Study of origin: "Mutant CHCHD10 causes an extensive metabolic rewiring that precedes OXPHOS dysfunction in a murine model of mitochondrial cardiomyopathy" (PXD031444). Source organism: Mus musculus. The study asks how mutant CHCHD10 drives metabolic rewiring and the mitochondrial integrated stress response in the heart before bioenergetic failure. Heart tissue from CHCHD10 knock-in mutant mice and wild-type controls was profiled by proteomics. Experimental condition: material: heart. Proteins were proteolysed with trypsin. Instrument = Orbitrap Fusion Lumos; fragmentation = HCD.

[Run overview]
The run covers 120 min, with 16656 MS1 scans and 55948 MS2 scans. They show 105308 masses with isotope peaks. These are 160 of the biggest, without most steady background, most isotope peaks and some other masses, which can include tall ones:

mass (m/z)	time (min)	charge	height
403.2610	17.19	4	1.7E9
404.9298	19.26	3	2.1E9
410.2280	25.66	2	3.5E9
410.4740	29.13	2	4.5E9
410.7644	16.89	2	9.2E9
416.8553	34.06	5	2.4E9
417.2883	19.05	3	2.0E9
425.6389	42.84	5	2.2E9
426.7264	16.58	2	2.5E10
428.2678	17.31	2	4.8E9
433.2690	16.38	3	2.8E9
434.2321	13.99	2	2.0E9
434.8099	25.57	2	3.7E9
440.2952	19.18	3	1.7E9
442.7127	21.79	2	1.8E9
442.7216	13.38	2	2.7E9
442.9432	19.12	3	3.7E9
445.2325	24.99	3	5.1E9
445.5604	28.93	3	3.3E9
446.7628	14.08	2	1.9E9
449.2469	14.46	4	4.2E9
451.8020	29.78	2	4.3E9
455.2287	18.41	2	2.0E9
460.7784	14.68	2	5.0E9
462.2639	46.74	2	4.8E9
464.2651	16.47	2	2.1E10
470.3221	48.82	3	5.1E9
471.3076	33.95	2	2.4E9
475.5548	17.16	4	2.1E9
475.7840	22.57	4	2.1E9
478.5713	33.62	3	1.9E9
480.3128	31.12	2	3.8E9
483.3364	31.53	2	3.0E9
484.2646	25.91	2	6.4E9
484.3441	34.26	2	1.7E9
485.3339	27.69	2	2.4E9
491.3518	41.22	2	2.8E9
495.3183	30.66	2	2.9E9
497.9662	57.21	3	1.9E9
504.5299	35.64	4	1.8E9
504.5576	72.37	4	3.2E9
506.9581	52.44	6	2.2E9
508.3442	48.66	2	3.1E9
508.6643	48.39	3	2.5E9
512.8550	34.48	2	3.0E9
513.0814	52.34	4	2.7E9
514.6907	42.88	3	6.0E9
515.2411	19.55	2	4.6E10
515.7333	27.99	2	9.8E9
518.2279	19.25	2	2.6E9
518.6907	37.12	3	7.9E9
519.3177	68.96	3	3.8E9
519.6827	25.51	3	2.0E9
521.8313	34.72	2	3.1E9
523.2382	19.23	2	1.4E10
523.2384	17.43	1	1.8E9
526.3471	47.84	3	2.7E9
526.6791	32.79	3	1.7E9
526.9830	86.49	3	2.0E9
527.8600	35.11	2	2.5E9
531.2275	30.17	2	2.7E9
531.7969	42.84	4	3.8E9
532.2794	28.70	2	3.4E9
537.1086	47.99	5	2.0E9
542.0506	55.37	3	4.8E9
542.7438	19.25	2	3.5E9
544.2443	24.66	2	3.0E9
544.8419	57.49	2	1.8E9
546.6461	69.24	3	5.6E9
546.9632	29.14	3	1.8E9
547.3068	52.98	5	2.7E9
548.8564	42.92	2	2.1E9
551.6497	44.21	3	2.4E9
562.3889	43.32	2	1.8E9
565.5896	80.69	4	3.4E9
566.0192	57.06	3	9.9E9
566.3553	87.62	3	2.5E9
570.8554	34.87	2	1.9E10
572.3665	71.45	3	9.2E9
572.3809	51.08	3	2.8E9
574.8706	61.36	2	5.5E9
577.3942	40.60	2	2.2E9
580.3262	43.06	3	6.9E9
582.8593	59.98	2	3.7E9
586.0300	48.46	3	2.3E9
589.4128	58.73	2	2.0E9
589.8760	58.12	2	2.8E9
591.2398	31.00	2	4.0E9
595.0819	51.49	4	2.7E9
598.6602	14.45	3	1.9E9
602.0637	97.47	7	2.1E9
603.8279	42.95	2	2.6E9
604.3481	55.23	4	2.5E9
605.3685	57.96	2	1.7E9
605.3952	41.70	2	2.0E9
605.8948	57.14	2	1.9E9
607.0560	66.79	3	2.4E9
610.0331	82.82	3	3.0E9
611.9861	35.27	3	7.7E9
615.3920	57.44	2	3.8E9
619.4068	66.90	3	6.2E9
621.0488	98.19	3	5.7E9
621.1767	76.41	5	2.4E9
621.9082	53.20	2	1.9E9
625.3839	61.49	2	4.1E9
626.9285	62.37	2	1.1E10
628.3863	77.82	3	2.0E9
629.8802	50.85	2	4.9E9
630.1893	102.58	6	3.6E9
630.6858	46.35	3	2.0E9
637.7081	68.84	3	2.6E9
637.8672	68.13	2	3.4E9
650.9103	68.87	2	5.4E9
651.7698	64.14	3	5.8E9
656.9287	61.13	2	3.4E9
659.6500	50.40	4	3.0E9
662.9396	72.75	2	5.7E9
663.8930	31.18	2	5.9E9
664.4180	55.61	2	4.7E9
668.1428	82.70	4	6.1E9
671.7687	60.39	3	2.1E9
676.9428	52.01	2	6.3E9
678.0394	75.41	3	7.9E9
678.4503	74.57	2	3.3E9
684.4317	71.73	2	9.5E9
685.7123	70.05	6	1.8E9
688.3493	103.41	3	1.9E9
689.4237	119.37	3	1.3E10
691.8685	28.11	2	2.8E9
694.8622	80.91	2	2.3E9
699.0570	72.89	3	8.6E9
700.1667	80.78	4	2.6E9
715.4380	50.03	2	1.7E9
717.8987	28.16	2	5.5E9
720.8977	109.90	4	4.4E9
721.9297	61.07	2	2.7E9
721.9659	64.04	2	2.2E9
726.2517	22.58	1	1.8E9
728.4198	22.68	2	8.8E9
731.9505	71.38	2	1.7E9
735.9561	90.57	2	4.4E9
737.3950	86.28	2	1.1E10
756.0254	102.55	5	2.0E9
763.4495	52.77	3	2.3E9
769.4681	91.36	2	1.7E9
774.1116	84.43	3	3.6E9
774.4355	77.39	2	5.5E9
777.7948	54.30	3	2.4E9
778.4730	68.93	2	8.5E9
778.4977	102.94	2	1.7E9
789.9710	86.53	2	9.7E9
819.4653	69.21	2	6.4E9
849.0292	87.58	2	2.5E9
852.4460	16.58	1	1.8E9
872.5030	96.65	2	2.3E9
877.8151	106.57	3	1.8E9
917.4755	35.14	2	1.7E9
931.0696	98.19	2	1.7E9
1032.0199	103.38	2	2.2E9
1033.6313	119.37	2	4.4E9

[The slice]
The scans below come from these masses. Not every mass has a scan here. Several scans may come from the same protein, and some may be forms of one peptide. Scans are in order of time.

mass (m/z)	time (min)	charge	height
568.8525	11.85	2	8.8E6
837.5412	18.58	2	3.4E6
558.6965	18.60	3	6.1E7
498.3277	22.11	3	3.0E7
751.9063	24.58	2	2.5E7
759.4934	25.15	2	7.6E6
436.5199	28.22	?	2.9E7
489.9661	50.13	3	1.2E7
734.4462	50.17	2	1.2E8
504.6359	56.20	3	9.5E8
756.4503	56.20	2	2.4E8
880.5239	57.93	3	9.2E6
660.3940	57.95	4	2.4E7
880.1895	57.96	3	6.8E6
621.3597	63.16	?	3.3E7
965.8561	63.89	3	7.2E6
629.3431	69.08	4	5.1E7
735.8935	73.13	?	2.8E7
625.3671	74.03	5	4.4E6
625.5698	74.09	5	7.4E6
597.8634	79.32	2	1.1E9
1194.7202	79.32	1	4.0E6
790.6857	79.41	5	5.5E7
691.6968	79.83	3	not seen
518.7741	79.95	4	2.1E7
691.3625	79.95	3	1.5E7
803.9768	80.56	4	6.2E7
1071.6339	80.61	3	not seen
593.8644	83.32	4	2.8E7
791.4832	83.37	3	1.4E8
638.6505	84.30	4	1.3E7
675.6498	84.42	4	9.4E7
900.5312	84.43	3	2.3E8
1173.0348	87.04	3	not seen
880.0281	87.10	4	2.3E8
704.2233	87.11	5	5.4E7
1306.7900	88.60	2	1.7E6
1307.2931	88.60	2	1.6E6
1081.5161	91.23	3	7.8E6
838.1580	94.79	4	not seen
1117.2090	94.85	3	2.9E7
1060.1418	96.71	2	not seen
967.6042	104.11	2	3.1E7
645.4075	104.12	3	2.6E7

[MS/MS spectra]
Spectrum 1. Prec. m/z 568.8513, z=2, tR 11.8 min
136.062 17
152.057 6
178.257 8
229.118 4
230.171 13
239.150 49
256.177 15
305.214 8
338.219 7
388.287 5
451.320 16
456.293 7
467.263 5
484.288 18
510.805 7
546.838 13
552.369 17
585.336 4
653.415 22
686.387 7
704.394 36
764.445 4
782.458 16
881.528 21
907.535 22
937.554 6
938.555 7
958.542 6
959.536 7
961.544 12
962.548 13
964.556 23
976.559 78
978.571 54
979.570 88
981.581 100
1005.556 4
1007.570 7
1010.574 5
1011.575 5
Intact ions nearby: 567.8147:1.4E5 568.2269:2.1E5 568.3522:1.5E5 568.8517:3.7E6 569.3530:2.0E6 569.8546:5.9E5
Fragment ions:
239.150  b2-NH3
653.415  y3
881.528  y5
484.288  b4
552.369  y2
451.320  y1
782.458  y4
256.177  b2
305.214  intact tag
338.219  b3-NH3
686.387  b6
510.805  y6-NH3++
456.293  a4
467.263  b4-NH3
585.336  b5
764.445  y4-H2O
Candidates:
  VRVETTK(+304.21), 99%
From: Myosin-binding protein C, cardiac-type (Mybpc3, O70468)

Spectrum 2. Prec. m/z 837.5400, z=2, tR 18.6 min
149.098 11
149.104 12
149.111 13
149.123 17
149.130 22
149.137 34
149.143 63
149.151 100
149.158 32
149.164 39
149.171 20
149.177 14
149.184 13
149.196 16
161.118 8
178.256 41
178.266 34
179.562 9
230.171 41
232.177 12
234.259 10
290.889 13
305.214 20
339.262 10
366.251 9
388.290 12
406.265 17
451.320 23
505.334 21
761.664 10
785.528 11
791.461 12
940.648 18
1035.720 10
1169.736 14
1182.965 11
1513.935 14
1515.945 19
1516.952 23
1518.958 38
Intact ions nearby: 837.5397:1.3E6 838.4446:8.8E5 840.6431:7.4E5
Fragment ions:
451.320  y1
505.334  b2
305.214  intact tag
940.648  y3
406.265  b1
1169.736  y5
791.461  b5
Candidates:
  (+304.21)-TVTQGK(+304.21)K(+304.21), 90%
From: Myosin-binding protein C, cardiac-type (Mybpc3, O70468)

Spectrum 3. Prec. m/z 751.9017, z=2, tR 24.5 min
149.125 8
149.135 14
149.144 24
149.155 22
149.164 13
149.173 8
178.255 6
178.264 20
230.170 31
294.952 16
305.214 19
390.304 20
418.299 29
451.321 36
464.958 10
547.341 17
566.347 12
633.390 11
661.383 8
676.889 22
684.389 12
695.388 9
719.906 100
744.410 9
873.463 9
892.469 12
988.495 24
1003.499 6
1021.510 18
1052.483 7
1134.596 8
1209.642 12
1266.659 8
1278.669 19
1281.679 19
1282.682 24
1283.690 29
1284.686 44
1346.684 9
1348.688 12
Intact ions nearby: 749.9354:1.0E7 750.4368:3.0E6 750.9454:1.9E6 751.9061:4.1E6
Fragment ions:
719.906  prec-CH4SO++
451.321  y1
418.299  b1
988.495  b6-CH4SO
390.304  a1
305.214  intact tag
1021.510  y6-CH4SO
547.341  b2
566.347  y2
892.469  y5-CH4SO
633.390  a3
695.388  y3
873.463  b5-CH4SO
661.383  b3
1052.483  b6
Candidates:
  (+304.21)-IENM(+15.99)EDK(+304.21), 90%
From: Myosin-binding protein C, cardiac-type (Mybpc3, O70468)

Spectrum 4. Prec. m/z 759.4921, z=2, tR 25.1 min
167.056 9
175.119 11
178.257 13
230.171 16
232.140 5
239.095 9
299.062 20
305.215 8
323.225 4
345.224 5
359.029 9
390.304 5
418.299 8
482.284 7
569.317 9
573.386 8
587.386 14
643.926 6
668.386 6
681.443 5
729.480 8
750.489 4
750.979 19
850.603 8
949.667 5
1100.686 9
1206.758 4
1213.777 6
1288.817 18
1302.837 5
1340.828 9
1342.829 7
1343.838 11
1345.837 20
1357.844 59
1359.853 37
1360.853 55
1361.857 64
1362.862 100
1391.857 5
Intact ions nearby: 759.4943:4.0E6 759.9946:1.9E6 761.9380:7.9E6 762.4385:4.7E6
Fragment ions:
750.979  prec-NH3++
587.386  b5++
175.119  y1
569.317  y5
1100.686  y7
418.299  b1
305.215  intact tag
850.603  b2
482.284  y4
643.926  b6++
668.386  y6
949.667  b3
345.224  y3
390.304  a1
232.140  y2
750.489  prec-H2O++
Candidates:
  (+304.21)-IK(+304.21)VSHIGR, 99%
From: Myosin-binding protein C, cardiac-type (Mybpc3, O70468)

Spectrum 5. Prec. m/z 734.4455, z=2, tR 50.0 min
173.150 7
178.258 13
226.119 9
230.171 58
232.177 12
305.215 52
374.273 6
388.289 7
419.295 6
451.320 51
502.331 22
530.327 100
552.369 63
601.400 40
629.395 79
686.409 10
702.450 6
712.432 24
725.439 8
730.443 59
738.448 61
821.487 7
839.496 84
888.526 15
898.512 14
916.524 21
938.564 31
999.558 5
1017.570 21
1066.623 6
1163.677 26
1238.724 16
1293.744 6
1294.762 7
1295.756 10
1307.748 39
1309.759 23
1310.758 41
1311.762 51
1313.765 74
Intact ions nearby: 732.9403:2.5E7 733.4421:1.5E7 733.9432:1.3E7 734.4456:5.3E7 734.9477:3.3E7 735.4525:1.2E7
Fragment ions:
530.327  b2
839.496  y4
629.395  b3
552.369  y2
738.448  y3
730.443  b4
305.215  intact tag
451.320  y1
601.400  a3
938.564  y5
712.432  b4-H2O
502.331  a2
1017.570  b6
916.524  b5
888.526  a5
898.512  b5-H2O
725.439  prec-H2O++
821.487  y4-H2O
702.450  a4
1066.623  y6
374.273  a1
999.558  b6-H2O
Candidates:
  (+304.21)-PQVTWTK(+304.21), 99%
From: Myosin-binding protein C, cardiac-type (Mybpc3, O70468)

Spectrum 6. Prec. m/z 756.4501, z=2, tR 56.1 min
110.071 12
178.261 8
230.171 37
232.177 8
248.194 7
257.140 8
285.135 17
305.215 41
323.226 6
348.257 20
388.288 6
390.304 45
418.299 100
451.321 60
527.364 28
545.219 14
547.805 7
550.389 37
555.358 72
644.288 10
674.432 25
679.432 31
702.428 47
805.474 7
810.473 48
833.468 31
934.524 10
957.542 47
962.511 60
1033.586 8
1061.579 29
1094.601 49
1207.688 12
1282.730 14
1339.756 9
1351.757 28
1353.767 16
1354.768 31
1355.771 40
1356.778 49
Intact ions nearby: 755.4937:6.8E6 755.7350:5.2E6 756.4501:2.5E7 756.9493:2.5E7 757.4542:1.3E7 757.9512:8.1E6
Fragment ions:
418.299  b1
555.358  b2
451.321  y1
962.511  b5
1094.601  y6
810.473  y4
702.428  b3
957.542  y5
390.304  a1
305.215  intact tag
550.389  y2
679.432  y3
833.468  b4
1061.579  b6
527.364  a2
674.432  a3
285.135  int(HF)
545.219  int(HFME)
110.071  immonium H
1033.586  a6
257.140  int(HF-CO)
805.474  a4
547.805  y6++
Candidates:
  (+304.21)-LHFMEVK(+304.21), 99%
From: Myosin-binding protein C, cardiac-type (Mybpc3, O70468)

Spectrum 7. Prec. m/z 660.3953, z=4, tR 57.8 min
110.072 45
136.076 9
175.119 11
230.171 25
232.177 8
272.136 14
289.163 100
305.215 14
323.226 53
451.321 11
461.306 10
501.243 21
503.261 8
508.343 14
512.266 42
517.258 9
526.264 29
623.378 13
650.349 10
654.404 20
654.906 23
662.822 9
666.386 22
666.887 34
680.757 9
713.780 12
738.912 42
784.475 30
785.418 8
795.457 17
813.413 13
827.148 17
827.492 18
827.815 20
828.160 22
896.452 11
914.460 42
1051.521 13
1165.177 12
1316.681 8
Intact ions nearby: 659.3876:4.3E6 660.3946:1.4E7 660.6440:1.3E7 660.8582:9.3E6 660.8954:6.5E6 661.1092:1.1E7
Fragment ions:
289.163  y2
666.887  y9++ isotope
654.906  b6++ isotope
666.386  y9++
501.243  y4
654.404  b6++
272.136  y2-NH3
305.215  intact tag
175.119  y1
461.306  b2
Candidates:
  (+304.21)-GVWLK(+304.21)N(+0.98)GK(+304.21)ELVPDNR, 75%
From: Myosin-binding protein C, cardiac-type (Mybpc3, O70468), if the peptide is right

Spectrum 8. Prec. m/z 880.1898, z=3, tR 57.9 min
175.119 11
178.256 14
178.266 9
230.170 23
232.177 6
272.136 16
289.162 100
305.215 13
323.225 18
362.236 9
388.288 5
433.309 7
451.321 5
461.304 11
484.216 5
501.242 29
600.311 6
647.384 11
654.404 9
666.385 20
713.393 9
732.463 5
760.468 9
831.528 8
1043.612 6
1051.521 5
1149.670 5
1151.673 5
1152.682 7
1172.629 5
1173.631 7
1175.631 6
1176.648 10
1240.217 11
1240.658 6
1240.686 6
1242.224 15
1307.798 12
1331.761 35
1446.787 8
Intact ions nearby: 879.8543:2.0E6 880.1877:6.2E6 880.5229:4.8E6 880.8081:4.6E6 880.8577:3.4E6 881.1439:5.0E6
Fragment ions:
289.162  y2
1331.761  y9
501.242  y4
666.385  y9++
272.136  y2-NH3
305.215  intact tag
1307.798  b6
175.119  y1
461.304  b2
647.384  b3
760.468  b4
362.236  b1
654.404  b6++
713.393  y6
1446.787  y10
433.309  a2
600.311  y5
732.463  int(GK(+304.21)EL)
484.216  y4-NH3
Candidates:
  (+304.21)-GVWLK(+304.21)N(+0.98)GK(+304.21)ELVPDNR, 99%
From: Myosin-binding protein C, cardiac-type (Mybpc3, O70468)

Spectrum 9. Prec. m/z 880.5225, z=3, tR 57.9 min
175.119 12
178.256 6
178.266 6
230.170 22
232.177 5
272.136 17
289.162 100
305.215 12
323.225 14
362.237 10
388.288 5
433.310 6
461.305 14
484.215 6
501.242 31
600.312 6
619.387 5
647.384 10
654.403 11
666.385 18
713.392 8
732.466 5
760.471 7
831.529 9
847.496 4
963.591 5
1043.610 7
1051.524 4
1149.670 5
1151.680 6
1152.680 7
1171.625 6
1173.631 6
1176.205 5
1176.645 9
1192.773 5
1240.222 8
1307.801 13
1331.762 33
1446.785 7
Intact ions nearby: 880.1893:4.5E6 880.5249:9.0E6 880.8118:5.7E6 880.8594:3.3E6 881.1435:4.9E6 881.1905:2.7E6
Fragment ions:
289.162  y2
1331.762  y9
501.242  y4
666.385  y9++
272.136  y2-NH3
461.305  b2
1307.801  b6
175.119  y1
305.215  intact tag
654.403  b6++
647.384  b3
362.237  b1
713.392  y6
760.471  b4
1446.785  y10
600.312  y5
484.215  y4-NH3
433.310  a2
963.591  b9++
1192.773  b5
619.387  a3
847.496  int(WLK(+304.21)N(+0.98))
Candidates:
  (+304.21)-GVWLK(+304.21)N(+0.98)GK(+304.21)ELVPDNR with an M+1 precursor, 90%
From: Myosin-binding protein C, cardiac-type (Mybpc3, O70468)

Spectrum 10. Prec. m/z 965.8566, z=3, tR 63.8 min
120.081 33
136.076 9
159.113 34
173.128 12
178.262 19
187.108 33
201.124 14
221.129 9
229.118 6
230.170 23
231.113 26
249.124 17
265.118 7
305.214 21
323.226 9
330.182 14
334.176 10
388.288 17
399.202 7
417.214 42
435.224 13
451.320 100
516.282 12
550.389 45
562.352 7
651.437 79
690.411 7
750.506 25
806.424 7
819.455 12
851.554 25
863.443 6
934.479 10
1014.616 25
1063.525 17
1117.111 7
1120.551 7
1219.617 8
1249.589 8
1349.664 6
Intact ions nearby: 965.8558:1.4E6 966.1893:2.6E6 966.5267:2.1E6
Fragment ions:
451.320  y1
651.437  y3
550.389  y2
417.214  b4-H2O
159.113  a2
120.081  immonium F
187.108  b2
231.113  int(FT-H2O)
750.506  y4
1014.616  y6
851.554  y5
305.214  intact tag
249.124  int(FT)
201.124  int(TV)
435.224  b4
173.128  int(TV-CO)
516.282  b5-H2O
334.176  b3
136.076  immonium Y
221.129  int(FT-CO)
806.424  int(EK(+304.21)ED)
265.118  int(YT)
562.352  int(EK(+304.21))
1117.111  y15++
690.411  int(GAEK(+304.21))
229.118  int(VE)
Candidates:
  SVFTVEGAEK(+304.21)EDEGVYTVTVK(+304.21), 99%
From: Myosin-binding protein C, cardiac-type (Mybpc3, O70468)

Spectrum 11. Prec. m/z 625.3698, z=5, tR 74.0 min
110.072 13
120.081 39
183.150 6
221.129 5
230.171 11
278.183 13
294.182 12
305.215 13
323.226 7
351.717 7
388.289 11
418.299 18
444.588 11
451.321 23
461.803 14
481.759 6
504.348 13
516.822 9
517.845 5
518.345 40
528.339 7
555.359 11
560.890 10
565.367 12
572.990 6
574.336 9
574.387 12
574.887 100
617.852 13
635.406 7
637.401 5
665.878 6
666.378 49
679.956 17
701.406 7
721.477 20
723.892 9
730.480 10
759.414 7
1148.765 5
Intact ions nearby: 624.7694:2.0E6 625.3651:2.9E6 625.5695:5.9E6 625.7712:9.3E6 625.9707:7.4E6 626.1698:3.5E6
Relative to scan 6, this peptide measures about 1610.93 Da heavier. Recurring here: scan 6's b1, b2 and y1.
Fragment ions:
120.081  immonium F
451.321  y1
418.299  b1
110.072  immonium H
278.183  b2++
305.215  intact tag
555.359  b2
351.717  b3++
481.759  b5++
Candidates:
  (+304.21)-LHFMEVK(+304.21)IDFVPRQEPPK(+304.21), 65%
From: Myosin-binding protein C, cardiac-type (Mybpc3, O70468), if the peptide is right

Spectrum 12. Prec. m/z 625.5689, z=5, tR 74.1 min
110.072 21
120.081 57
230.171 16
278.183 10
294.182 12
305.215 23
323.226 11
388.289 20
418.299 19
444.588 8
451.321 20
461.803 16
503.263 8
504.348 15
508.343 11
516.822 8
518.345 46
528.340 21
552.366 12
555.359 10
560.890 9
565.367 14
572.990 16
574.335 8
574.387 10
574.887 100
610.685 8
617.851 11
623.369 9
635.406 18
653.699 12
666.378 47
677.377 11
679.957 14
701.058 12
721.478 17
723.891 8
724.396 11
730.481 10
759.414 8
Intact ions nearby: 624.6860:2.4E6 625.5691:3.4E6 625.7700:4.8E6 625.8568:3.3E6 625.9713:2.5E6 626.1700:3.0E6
Fragment ions: none made
Candidates: not identified

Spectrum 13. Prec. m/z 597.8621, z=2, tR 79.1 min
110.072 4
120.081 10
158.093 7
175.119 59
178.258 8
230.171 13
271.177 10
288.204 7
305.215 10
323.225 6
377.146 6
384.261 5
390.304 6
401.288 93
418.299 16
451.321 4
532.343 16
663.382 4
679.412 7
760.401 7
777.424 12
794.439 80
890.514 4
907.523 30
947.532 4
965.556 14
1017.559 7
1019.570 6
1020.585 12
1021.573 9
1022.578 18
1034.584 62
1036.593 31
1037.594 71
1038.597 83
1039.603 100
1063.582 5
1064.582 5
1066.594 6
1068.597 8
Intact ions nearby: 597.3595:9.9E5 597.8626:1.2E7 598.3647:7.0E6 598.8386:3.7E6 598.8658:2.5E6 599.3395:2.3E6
Fragment ions:
401.288  y3
794.439  b4
175.119  y1
907.523  b5
418.299  b1
532.343  b2
777.424  y6
120.081  immonium F
271.177  y2-NH3
305.215  intact tag
679.412  b3
760.401  y6-NH3
288.204  y2
158.093  y1-NH3
377.146  int(NFD)
390.304  a1
384.261  y3-NH3
663.382  y5
Candidates:
  (+304.21)-LNFDLLR, 99%
From: Myosin-binding protein C, cardiac-type (Mybpc3, O70468)

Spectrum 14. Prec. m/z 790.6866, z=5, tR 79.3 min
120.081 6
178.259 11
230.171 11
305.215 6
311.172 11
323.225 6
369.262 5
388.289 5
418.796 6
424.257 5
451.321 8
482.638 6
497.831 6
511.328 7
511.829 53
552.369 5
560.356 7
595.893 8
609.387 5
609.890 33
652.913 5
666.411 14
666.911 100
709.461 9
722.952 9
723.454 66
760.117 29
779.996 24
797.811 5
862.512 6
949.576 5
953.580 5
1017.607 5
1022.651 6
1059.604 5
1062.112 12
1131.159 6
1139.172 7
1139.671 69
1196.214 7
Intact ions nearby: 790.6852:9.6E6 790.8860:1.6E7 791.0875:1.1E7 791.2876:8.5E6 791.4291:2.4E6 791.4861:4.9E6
Fragment ions:
666.911  b7++
1139.671  y14++
723.454  b8++
511.829  b4++
609.890  b6++
760.117  y14+++
779.996  b9++
311.172  int(PVN)
451.321  y1
560.356  b5++
1196.214  y15++
418.796  b2++
862.512  int(PFQGK(+304.21))
120.081  immonium F
1022.651  b4
1131.159  y14-NH3++
305.215  intact tag
953.580  y11++
369.262  b1++
424.257  int(PVNL)
797.811  y15+++
552.369  y2
1017.607  y12++
Candidates:
  (+304.21)-K(+304.21)VGEPVNLLIPFQGK(+304.21)PRPQVTWTK(+304.21), 99%
From: Myosin-binding protein C, cardiac-type (Mybpc3, O70468)

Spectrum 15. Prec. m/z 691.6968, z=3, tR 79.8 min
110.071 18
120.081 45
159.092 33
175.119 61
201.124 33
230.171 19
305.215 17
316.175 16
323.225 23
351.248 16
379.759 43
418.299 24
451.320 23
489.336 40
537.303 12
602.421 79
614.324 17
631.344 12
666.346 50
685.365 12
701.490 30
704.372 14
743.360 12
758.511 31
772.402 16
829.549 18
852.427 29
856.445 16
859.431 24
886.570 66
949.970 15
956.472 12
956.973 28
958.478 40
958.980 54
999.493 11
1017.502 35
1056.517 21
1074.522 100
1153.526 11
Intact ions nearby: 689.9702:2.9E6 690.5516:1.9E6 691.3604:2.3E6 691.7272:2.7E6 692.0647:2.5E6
Fragment ions:
175.119  y1
666.346  b3
120.081  immonium F
159.092  immonium W
852.427  b4
110.071  immonium H
305.215  intact tag
856.445  y6-NH3
316.175  y4++
631.344  y4
537.303  b2
685.365  prec-H2O+++
743.360  y5-NH3
999.493  b5
Candidates:
  (+304.21)-TMEWFTVLEHYRR with an M+1 precursor, 99%
From: Myosin-binding protein C, cardiac-type (Mybpc3, O70468)

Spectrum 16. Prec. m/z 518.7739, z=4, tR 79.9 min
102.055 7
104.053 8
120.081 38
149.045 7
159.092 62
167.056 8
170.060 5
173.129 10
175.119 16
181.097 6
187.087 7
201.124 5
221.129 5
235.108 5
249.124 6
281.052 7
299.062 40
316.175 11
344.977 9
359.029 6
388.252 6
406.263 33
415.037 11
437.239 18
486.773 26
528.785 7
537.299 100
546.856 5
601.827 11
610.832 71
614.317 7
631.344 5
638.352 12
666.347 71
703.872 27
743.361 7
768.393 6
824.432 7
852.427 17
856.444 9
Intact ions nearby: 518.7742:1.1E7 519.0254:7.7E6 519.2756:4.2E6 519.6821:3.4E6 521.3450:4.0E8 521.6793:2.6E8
Fragment ions:
537.299  b2
610.832  y9++
666.347  b3
159.092  immonium W
120.081  immonium F
406.263  b1
703.872  y10++
486.773  y7++
437.239  y6++
852.427  b4
175.119  y1
638.352  a3
316.175  y4++
601.827  y9-H2O++
173.129  int(TV-CO)
856.444  y6-NH3
104.053  immonium M
743.361  y5-NH3
102.055  immonium E
528.785  y8-NH3++
614.317  y4-NH3
824.432  a4
768.393  y11++
249.124  int(FT)
221.129  int(FT-CO)
631.344  y4
201.124  int(TV)
Candidates:
  (+304.21)-TMEWFTVLEHYRR, 99%
From: Myosin-binding protein C, cardiac-type (Mybpc3, O70468)

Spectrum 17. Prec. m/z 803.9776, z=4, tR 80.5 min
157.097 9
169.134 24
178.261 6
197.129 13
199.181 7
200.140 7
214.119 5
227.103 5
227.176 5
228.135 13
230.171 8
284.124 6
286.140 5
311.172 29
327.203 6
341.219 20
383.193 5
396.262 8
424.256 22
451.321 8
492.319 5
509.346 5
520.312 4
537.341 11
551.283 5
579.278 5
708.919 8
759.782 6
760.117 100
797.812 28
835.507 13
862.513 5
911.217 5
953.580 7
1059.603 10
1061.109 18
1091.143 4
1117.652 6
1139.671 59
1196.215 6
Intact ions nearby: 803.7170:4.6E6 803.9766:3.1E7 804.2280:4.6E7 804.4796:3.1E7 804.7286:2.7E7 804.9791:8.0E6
Relative to scan 14, the neutral mass is about 736.52 Da lighter. Shared peaks include scan 14's y1, y11++, y14++, y14+++, y15++ and y15+++. Moved by the same mass: scan 14's b4 to 286.140 (b3 here).
Fragment ions:
760.117  y14+++
1139.671  y14++
311.172  int(PVN)
797.812  y15+++
169.134  int(PV-CO)
424.256  int(PVNL)
341.219  int(NLL)
835.507  y16+++
228.135  int(NL)
197.129  int(PV)
537.341  int(PVNLL)
157.097  b2
708.919  y9++
451.321  y1
200.140  int(NL-CO)
953.580  y11++
199.181  int(LL-CO)
284.124  int(GEP)
1196.215  y15++
327.203  int(VNL)
286.140  b3
862.513  int(PFQGK(+304.21))
579.278  b6-NH3
227.103  int(EP)
227.176  int(LL)
911.217  y18+++
214.119  int(VN)
383.193  b4
1091.143  y13++
Candidates:
  VGEPVNLLIPFQGK(+304.21)PRPQVTWTK(+304.21), 99%
From: Myosin-binding protein C, cardiac-type (Mybpc3, O70468)

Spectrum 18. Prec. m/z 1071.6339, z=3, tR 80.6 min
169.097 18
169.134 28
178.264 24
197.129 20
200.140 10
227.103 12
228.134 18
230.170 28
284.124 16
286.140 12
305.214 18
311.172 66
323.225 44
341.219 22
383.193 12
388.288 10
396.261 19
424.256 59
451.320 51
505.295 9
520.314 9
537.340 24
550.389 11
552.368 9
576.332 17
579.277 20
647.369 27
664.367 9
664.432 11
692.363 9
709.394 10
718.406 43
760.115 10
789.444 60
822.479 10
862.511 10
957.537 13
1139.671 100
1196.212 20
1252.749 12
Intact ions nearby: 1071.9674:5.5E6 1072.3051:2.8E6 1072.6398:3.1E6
The same neutral mass as scan 17, at another charge and at about the same time. The peaks in common include that scan's b3, b4, y1, y14++ and y15++.
Fragment ions:
1139.671  y14++
311.172  int(PVN)
424.256  int(PVNL)
451.320  y1
537.340  int(PVNLL)
341.219  int(NLL)
1196.212  y15++
579.277  b6-NH3
305.214  intact tag
284.124  int(GEP)
383.193  b4
1252.749  y16++
286.140  b3
709.394  b7
822.479  b8
862.511  int(PFQGK(+304.21))
552.368  y2
692.363  b7-NH3
Candidates:
  VGEPVNLLIPFQGK(+304.21)PRPQVTWTK(+304.21), 90%
From: Myosin-binding protein C, cardiac-type (Mybpc3, O70468)

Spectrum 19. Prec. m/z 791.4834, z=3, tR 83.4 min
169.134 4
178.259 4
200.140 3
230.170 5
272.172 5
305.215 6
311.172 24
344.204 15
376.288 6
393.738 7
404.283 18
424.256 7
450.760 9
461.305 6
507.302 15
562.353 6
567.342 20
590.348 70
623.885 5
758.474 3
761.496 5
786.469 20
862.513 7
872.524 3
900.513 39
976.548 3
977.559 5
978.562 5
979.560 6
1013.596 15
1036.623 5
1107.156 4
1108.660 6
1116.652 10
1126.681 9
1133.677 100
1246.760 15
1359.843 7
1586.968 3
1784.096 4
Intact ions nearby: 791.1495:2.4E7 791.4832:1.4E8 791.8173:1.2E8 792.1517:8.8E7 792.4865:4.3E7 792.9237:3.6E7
Fragment ions:
1133.677  y7
590.348  b3
900.513  b6
311.172  int(PVN)
567.342  y7++
786.469  b5
404.283  b1
1013.596  b7
1246.760  y8
1116.652  y7-NH3
1126.681  b8
862.513  int(PFQGK(+304.21))
1359.843  y9
424.256  int(PVNL)
305.215  intact tag
562.353  a3
461.305  b2
376.288  a1
272.172  y2
1036.623  y6
761.496  y4
623.885  y8++
1586.968  y11
872.524  y5-NH3
758.474  a5
Candidates:
  (+304.21)-VGEPVNLLIPFQGK(+304.21)PR, 99%
From: Myosin-binding protein C, cardiac-type (Mybpc3, O70468)

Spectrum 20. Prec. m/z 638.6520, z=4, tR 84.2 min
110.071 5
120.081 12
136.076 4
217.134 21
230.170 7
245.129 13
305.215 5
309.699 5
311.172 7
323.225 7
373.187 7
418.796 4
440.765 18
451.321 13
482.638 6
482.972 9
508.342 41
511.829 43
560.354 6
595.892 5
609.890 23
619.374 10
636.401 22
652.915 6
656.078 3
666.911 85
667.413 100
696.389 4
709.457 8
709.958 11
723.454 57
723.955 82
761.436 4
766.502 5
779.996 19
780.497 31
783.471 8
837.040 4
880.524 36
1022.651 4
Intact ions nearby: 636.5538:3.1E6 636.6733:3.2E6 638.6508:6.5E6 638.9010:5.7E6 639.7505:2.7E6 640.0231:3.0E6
Against scan 14, this peptide measures about 1397.82 Da lighter. The peaks in common include that scan's b4, b4++, b5++, b6++, b7++, b8++, b9++ and y1. Moved by the same mass, divided by the ion's charge: scan 14's y14++ to 440.765 (y5++ here).
Fragment ions:
667.413  y9++
666.911  b7++
723.955  b8++ isotope
723.454  b8++
511.829  b4++
508.342  y2
880.524  y5
780.497  b9++ isotope
609.890  b6++
636.401  y3
217.134  int(PF-CO)
779.996  b9++
440.765  y5++
451.321  y1
245.129  int(PF)
120.081  immonium F
619.374  y3-NH3
783.471  y4
373.187  int(PFQ)
311.172  int(PVN)
560.354  b5++
305.215  intact tag
1022.651  b4
418.796  b2++
Candidates:
  (+304.21)-K(+304.21)VGEPVNLLIPFQGK(+304.21), 99%
From: Myosin-binding protein C, cardiac-type (Mybpc3, O70468)

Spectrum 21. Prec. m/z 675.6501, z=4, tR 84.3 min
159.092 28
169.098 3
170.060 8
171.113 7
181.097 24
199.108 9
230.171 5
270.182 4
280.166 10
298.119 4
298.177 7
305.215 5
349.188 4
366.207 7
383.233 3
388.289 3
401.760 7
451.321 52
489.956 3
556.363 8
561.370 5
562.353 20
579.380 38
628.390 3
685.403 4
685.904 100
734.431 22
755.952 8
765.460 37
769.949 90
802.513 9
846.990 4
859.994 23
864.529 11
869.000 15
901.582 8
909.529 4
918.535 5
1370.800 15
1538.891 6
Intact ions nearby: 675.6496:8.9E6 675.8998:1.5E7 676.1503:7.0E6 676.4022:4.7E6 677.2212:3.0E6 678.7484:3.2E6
Fragment ions:
685.904  b10++
769.949  b12++
451.321  y1
579.380  y2
765.460  y3
159.092  immonium W
181.097  int(PT-H2O)
859.994  b14-H2O++
734.431  b11++
562.353  y2-NH3
869.000  b14++
1370.800  b10
864.529  y4
280.166  int(PIS-H2O)
802.513  b4
199.108  int(PT)
556.363  b7++
901.582  b5
171.113  int(PT-CO)
298.177  int(PIS)
401.760  b4++
1538.891  b12
305.215  intact tag
561.370  y2-H2O
918.535  b15++
909.529  b15-H2O++
628.390  b9++
169.098  int(PA)
383.233  y3++
Candidates:
  (+304.21)-LRLDVPISGDPAPTVVWQK(+304.21), 99%
From: Myosin-binding protein C, cardiac-type (Mybpc3, O70468)

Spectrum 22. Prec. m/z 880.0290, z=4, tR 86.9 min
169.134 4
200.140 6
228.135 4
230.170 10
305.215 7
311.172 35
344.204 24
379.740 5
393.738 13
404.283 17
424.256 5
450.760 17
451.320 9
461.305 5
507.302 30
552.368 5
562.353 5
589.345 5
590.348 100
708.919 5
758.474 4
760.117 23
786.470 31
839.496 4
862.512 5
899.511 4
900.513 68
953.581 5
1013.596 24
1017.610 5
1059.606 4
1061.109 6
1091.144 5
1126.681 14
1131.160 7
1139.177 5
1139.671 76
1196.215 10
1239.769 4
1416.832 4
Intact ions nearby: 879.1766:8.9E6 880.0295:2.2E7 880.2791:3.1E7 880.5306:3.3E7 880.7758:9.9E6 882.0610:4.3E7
Against scan 17, the neutral mass is about 304.21 Da heavier. Shared peaks include scan 17's y1, y9++, y11++, y13++, y14++, y14+++ and y15++. Shifted by that mass: that scan's b2 to 461.305, b3 to 590.348.
Fragment ions:
590.348  b3
1139.671  y14++
900.513  b6
311.172  int(PVN)
786.470  b5
1013.596  b7
760.117  y14+++
404.283  b1
1126.681  b8
1196.215  y15++
451.320  y1
305.215  intact tag
1131.160  y14-NH3++
200.140  int(NL-CO)
953.581  y11++
862.512  int(PFQGK(+304.21))
461.305  b2
424.256  int(PVNL)
552.368  y2
1091.144  y13++
708.919  y9++
562.353  a3
1017.610  y12++
228.135  int(NL)
758.474  a5
1239.769  b9
839.496  y4
1416.832  y9
Candidates:
  (+304.21)-VGEPVNLLIPFQGK(+304.21)PRPQVTWTK(+304.21), 99%
From: Myosin-binding protein C, cardiac-type (Mybpc3, O70468)

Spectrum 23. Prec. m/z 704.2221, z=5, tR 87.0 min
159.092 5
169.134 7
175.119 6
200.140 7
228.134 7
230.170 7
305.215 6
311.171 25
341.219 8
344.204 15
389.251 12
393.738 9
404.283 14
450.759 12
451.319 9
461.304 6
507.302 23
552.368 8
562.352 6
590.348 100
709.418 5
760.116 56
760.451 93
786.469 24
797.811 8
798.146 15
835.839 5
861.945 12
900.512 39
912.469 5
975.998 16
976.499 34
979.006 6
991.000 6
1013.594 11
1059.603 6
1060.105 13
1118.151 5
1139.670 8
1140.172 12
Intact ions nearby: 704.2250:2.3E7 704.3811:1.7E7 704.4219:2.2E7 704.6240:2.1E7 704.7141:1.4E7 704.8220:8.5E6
The same neutral mass as scan 22, at another charge and at about the same time. Shared peaks include that scan's b3, b5, b6, b7, y1, y2, y14++ and y14+++.
Fragment ions:
590.348  b3
760.451  y14+++ isotope
760.116  y14+++
900.512  b6
311.171  int(PVN)
786.469  b5
798.146  y15+++ isotope
404.283  b1
1140.172  y14++ isotope
1013.594  b7
451.319  y1
341.219  int(NLL)
552.368  y2
797.811  y15+++
1139.670  y14++
228.134  int(NL)
200.140  int(NL-CO)
562.352  a3
461.304  b2
305.215  intact tag
159.092  immonium W
Candidates:
  (+304.21)-VGEPVNLLIPFQGK(+304.21)PRPQVTWTK(+304.21), 90%
From: Myosin-binding protein C, cardiac-type (Mybpc3, O70468)

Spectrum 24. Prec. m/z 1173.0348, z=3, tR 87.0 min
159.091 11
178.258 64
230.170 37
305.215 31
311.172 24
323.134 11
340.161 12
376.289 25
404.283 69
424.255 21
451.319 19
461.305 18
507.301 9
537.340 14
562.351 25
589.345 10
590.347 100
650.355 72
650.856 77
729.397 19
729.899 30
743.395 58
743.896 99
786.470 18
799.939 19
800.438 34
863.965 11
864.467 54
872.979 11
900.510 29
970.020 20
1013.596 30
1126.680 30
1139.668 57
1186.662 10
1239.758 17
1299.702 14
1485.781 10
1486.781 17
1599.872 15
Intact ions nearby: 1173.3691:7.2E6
The same neutral mass as scan 22, in a different charge state and at about the same time. The peaks in common include scan 22's b3, b5, b6, b7, b8, b9, y1 and y14++.
Fragment ions:
590.347  b3
404.283  b1
1139.668  y14++
305.215  intact tag
1126.680  b8
1013.596  b7
900.510  b6
376.289  a1
562.351  a3
311.172  int(PVN)
424.255  int(PVNL)
451.319  y1
786.470  b5
461.305  b2
1239.758  b9
537.340  int(PVNLL)
159.091  immonium W
Candidates:
  (+304.21)-VGEPVNLLIPFQGK(+304.21)PRPQVTWTK(+304.21), 90%
From: Myosin-binding protein C, cardiac-type (Mybpc3, O70468)

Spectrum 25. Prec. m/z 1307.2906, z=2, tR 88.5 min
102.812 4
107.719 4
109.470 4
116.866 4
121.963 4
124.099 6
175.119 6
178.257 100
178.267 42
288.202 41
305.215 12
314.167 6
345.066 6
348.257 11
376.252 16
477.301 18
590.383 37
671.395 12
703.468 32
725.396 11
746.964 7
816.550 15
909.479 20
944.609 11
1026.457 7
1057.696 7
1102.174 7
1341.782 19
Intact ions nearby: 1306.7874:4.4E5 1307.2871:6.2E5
Fragment ions:
288.202  y2
590.383  b3
703.468  b4
909.479  y8
1341.782  y9
477.301  b2
376.252  b1
816.550  b5
305.215  intact tag
671.395  y9++
725.396  y6
944.609  b6
348.257  a1
1057.696  b7
175.119  y1
Candidates:
  (+304.21)-ATLILQIVDK(+304.21)PSPPQDIR with an M+1 precursor, 99%
From: Myosin-binding protein C, cardiac-type (Mybpc3, O70468)

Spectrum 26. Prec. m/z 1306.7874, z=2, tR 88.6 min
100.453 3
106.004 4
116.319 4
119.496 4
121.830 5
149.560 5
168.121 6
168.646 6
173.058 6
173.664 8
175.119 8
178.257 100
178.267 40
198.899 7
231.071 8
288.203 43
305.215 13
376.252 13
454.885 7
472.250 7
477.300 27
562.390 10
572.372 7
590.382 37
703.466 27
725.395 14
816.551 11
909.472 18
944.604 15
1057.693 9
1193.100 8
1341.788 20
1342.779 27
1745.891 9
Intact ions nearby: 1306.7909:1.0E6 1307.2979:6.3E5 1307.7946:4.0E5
Fragment ions:
288.203  y2
590.382  b3
477.300  b2
703.466  b4
1341.788  y9
909.472  y8
944.604  b6
725.395  y6
376.252  b1
305.215  intact tag
816.551  b5
562.390  a3
1057.693  b7
175.119  y1
572.372  b3-H2O
Candidates:
  (+304.21)-ATLILQIVDK(+304.21)PSPPQDIR, 99%
From: Myosin-binding protein C, cardiac-type (Mybpc3, O70468)

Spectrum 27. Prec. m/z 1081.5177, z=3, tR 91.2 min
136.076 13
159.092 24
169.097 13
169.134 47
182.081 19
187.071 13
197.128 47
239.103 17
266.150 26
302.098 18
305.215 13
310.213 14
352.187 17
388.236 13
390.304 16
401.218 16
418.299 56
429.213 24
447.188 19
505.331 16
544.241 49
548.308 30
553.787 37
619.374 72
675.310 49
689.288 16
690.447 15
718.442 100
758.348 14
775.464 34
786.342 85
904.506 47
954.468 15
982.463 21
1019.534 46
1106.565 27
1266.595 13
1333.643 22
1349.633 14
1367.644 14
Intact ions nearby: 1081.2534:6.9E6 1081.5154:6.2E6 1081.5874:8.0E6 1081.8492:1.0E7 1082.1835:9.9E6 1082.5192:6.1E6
Fragment ions:
718.442  b4
619.374  b3
418.299  b1
544.241  int(PPAYD)
169.134  int(PV-CO)
197.128  int(PV)
904.506  b6
1019.534  b7
775.464  b5
548.308  y5
1106.565  b8
266.150  int(PPA)
159.092  immonium W
429.213  int(PPAY)
1333.643  y13
182.081  y1
447.188  int(PAYD)
302.098  int(GED)
239.103  y2
352.187  y3
505.331  b2
390.304  a1
690.447  a4
310.213  int(PVL)
1349.633  b10-H2O
1367.644  b10
169.097  int(PA)
305.215  intact tag
1266.595  b9
187.071  int(GE)
136.076  immonium Y
Candidates:
  (+304.21)-ISNVGEDSC(+57.02)TVQWEPPAYDGGQPVLGY, 99%
From: Myosin-binding protein C, cardiac-type (Mybpc3, O70468)

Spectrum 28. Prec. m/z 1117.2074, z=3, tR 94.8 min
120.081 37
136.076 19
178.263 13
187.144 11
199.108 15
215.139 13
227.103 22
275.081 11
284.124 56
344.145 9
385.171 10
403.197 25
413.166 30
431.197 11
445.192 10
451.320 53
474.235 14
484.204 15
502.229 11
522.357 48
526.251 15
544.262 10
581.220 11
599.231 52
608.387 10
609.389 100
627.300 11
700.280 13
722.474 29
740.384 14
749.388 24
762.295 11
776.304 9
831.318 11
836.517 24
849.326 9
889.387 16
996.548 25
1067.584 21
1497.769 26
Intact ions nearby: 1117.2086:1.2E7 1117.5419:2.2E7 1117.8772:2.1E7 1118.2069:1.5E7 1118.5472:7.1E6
Fragment ions:
609.389  y3
284.124  int(PAD)
451.320  y1
599.231  int(PADEAD)
522.357  y2
120.081  immonium F
413.166  int(PADE)
722.474  y4
1497.769  y11
996.548  y6
749.388  y11++
836.517  y5
227.103  int(PE)
1067.584  y7
136.076  immonium Y
484.204  int(PADEA)
199.108  int(TP)
740.384  b7-H2O
215.139  b2
187.144  a2
275.081  int(C(+57.02)N)
502.229  int(PEGFA)
445.192  int(TIDD)
385.171  int(TPAD)
344.145  int(IDD)
Candidates:
  LTIDDVTPADEADYSFVPEGFAC(+57.02)NLSAK(+304.21), 90%
From: Myosin-binding protein C, cardiac-type (Mybpc3, O70468)

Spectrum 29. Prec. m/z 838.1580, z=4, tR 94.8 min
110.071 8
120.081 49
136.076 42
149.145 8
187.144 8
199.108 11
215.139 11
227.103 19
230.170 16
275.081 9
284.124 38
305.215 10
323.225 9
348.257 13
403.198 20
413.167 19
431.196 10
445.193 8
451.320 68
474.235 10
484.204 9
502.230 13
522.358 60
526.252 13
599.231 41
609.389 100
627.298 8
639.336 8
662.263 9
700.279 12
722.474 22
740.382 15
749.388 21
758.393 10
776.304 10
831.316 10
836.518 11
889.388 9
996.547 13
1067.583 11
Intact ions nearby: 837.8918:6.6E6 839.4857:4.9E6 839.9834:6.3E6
Same neutral mass as scan 28, at another charge and at about the same time. The peaks in common include scan 28's y1, y2, y3, y4, y5, y6, y7 and y11++.
Fragment ions:
609.389  y3
451.320  y1
522.358  y2
120.081  immonium F
136.076  immonium Y
599.231  int(PADEAD)
284.124  int(PAD)
722.474  y4
749.388  y11++
413.167  int(PADE)
227.103  int(PE)
740.382  b7-H2O
502.230  int(PEGFA)
996.547  y6
199.108  int(TP)
215.139  b2
1067.583  y7
836.518  y5
431.196  int(PEGF)
305.215  intact tag
758.393  b7
484.204  int(PADEA)
275.081  int(C(+57.02)N)
662.263  int(PEGFAC(+57.02))
187.144  a2
639.336  b6-H2O
445.193  int(TIDD)
Candidates:
  LTIDDVTPADEADYSFVPEGFAC(+57.02)NLSAK(+304.21), 90%
From: Myosin-binding protein C, cardiac-type (Mybpc3, O70468)

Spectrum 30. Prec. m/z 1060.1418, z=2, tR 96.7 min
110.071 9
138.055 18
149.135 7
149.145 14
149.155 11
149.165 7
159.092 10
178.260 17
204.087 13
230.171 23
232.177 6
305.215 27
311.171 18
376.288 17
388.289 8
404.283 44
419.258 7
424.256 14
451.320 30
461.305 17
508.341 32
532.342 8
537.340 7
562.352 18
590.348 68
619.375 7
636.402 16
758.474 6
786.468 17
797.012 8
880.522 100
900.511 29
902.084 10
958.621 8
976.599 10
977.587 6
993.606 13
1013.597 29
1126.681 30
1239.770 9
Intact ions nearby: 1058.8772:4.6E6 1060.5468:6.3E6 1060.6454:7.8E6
Relative to scan 19, this peptide measures about 253.16 Da lighter. Shared peaks include that scan's b1, b2, b3, b5, b6, b7 and b8. Moved by the same mass: scan 19's y4 to 508.341 (y2 here), y7 to 880.522 (y5 here), y8 to 993.606 (y6 here).
Fragment ions:
880.522  y5
590.348  b3
404.283  b1
508.341  y2
1126.681  b8
451.320  y1
1013.597  b7
900.511  b6
305.215  intact tag
562.352  a3
311.171  int(PVN)
376.288  a1
786.468  b5
461.305  b2
636.402  y3
424.256  int(PVNL)
993.606  y6
1239.770  b9
619.375  y3-NH3
537.340  int(PVNLL)
758.474  a5
Candidates:
  (+304.21)-VGEPVNLLIPFQGK(+304.21), 99%
From: Myosin-binding protein C, cardiac-type (Mybpc3, O70468)

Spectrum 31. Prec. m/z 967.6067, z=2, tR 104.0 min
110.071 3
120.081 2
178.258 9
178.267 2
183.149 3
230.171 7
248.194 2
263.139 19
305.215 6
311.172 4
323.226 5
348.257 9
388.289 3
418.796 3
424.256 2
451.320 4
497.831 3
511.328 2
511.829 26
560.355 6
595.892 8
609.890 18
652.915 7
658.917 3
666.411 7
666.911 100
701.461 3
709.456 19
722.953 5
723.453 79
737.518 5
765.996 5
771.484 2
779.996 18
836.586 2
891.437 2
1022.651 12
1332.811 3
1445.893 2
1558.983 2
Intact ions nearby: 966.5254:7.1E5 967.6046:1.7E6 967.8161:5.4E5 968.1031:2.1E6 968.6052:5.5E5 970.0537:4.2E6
Relative to scan 20, the neutral mass is about 617.38 Da lighter. Shared peaks include that scan's b4, b6++, b7++, b8++ and b9++. Shifted by that mass: scan 20's y5 to 263.139 (y2 here).
Fragment ions:
666.911  b7++
723.453  b8++
263.139  y2
779.996  b9++
609.890  b6++
1022.651  b4
305.215  intact tag
737.518  b1
311.172  int(PVN)
1332.811  b7
1445.893  b8
836.586  b2
120.081  immonium F
1558.983  b9
424.256  int(PVNL)
771.484  b9-NH3++
Candidates:
  (+304.21)-K(+304.21)VGEPVNLLIPF, 99%
From: Myosin-binding protein C, cardiac-type (Mybpc3, O70468)

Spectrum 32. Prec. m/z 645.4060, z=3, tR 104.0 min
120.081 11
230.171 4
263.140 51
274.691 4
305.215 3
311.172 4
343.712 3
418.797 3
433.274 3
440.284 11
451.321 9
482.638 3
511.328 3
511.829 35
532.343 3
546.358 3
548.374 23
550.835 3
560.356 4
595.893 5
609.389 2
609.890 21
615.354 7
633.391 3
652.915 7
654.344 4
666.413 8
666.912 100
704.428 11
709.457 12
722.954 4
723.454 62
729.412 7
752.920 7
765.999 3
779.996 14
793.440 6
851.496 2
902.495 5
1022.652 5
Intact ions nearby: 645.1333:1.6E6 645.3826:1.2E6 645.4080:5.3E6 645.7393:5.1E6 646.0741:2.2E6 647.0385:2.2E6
The same neutral mass as scan 31, at another charge and at about the same time. The peaks in common include that scan's b4, b6++, b7++, b8++, b9++ and y2.
Fragment ions:
666.912  b7++
723.454  b8++
263.140  y2
511.829  b4++
609.890  b6++
779.996  b9++
120.081  immonium F
1022.652  b4
560.356  b5++
311.172  int(PVN)
418.797  b2++
305.215  intact tag
Candidates:
  (+304.21)-K(+304.21)VGEPVNLLIPF, 99%
From: Myosin-binding protein C, cardiac-type (Mybpc3, O70468)

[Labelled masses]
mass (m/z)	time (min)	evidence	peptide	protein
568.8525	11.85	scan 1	VRVETTK(+304.21)	Mybpc3
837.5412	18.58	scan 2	(+304.21)-TVTQGK(+304.21)K(+304.21)	Mybpc3
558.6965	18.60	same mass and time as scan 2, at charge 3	(+304.21)-TVTQGK(+304.21)K(+304.21)	Mybpc3
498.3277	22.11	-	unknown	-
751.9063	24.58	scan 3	(+304.21)-IENM(+15.99)EDK(+304.21)	Mybpc3
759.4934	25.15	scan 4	(+304.21)-IK(+304.21)VSHIGR	Mybpc3
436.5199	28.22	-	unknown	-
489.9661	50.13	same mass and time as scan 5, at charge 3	(+304.21)-PQVTWTK(+304.21)	Mybpc3
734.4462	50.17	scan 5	(+304.21)-PQVTWTK(+304.21)	Mybpc3
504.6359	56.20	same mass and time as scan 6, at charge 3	(+304.21)-LHFMEVK(+304.21)	Mybpc3
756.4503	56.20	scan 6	(+304.21)-LHFMEVK(+304.21)	Mybpc3
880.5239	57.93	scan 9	(+304.21)-GVWLK(+304.21)N(+0.98)GK(+304.21)ELVPDNR with an M+1 precursor	Mybpc3
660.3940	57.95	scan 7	(+304.21)-GVWLK(+304.21)N(+0.98)GK(+304.21)ELVPDNR (uncertain)	Mybpc3, if the peptide is right
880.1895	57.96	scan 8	(+304.21)-GVWLK(+304.21)N(+0.98)GK(+304.21)ELVPDNR	Mybpc3
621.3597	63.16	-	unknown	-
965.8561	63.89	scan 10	SVFTVEGAEK(+304.21)EDEGVYTVTVK(+304.21)	Mybpc3
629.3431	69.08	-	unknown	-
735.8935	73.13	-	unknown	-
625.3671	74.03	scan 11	(+304.21)-LHFMEVK(+304.21)IDFVPRQEPPK(+304.21) (uncertain)	Mybpc3, if the peptide is right
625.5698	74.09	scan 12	unknown	-
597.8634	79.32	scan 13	(+304.21)-LNFDLLR	Mybpc3
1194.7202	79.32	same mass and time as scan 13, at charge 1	(+304.21)-LNFDLLR	Mybpc3
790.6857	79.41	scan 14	(+304.21)-K(+304.21)VGEPVNLLIPFQGK(+304.21)PRPQVTWTK(+304.21)	Mybpc3
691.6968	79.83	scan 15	(+304.21)-TMEWFTVLEHYRR with an M+1 precursor	Mybpc3
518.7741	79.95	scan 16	(+304.21)-TMEWFTVLEHYRR	Mybpc3
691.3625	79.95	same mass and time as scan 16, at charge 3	(+304.21)-TMEWFTVLEHYRR	Mybpc3
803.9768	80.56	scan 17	VGEPVNLLIPFQGK(+304.21)PRPQVTWTK(+304.21)	Mybpc3
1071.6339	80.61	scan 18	VGEPVNLLIPFQGK(+304.21)PRPQVTWTK(+304.21)	Mybpc3
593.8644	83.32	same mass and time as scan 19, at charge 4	(+304.21)-VGEPVNLLIPFQGK(+304.21)PR	Mybpc3
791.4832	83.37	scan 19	(+304.21)-VGEPVNLLIPFQGK(+304.21)PR	Mybpc3
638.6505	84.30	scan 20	(+304.21)-K(+304.21)VGEPVNLLIPFQGK(+304.21)	Mybpc3
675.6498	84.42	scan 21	(+304.21)-LRLDVPISGDPAPTVVWQK(+304.21)	Mybpc3
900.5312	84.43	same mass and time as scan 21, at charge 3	(+304.21)-LRLDVPISGDPAPTVVWQK(+304.21)	Mybpc3
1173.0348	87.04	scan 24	(+304.21)-VGEPVNLLIPFQGK(+304.21)PRPQVTWTK(+304.21)	Mybpc3
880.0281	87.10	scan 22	(+304.21)-VGEPVNLLIPFQGK(+304.21)PRPQVTWTK(+304.21)	Mybpc3
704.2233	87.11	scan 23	(+304.21)-VGEPVNLLIPFQGK(+304.21)PRPQVTWTK(+304.21)	Mybpc3
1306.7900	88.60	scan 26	(+304.21)-ATLILQIVDK(+304.21)PSPPQDIR	Mybpc3
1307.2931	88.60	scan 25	(+304.21)-ATLILQIVDK(+304.21)PSPPQDIR with an M+1 precursor	Mybpc3
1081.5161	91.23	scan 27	(+304.21)-ISNVGEDSC(+57.02)TVQWEPPAYDGGQPVLGY	Mybpc3
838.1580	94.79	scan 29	LTIDDVTPADEADYSFVPEGFAC(+57.02)NLSAK(+304.21)	Mybpc3
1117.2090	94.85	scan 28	LTIDDVTPADEADYSFVPEGFAC(+57.02)NLSAK(+304.21)	Mybpc3
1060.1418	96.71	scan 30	(+304.21)-VGEPVNLLIPFQGK(+304.21)	Mybpc3
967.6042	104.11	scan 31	(+304.21)-K(+304.21)VGEPVNLLIPF	Mybpc3
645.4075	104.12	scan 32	(+304.21)-K(+304.21)VGEPVNLLIPF	Mybpc3

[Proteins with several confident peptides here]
- Scans 1, 2, 3, 4, 5, 6, 8, 9, 10, 13, 14, 15, 16, 17, 18, 19, 20, 21, 22, 23, 24, 25, 26, 27, 28, 29, 30, 31 and 32: 20 peptides of Myosin-binding protein C, cardiac-type (Mybpc3, O70468). These scans cover residues 571-593, 597-631, 663-688, 721-727, 730-750, 776-802, 817-823, 982-1005, 1045-1069 and 1105-1117 of its 1270 residues. Scans 7 and 11 may belong here too.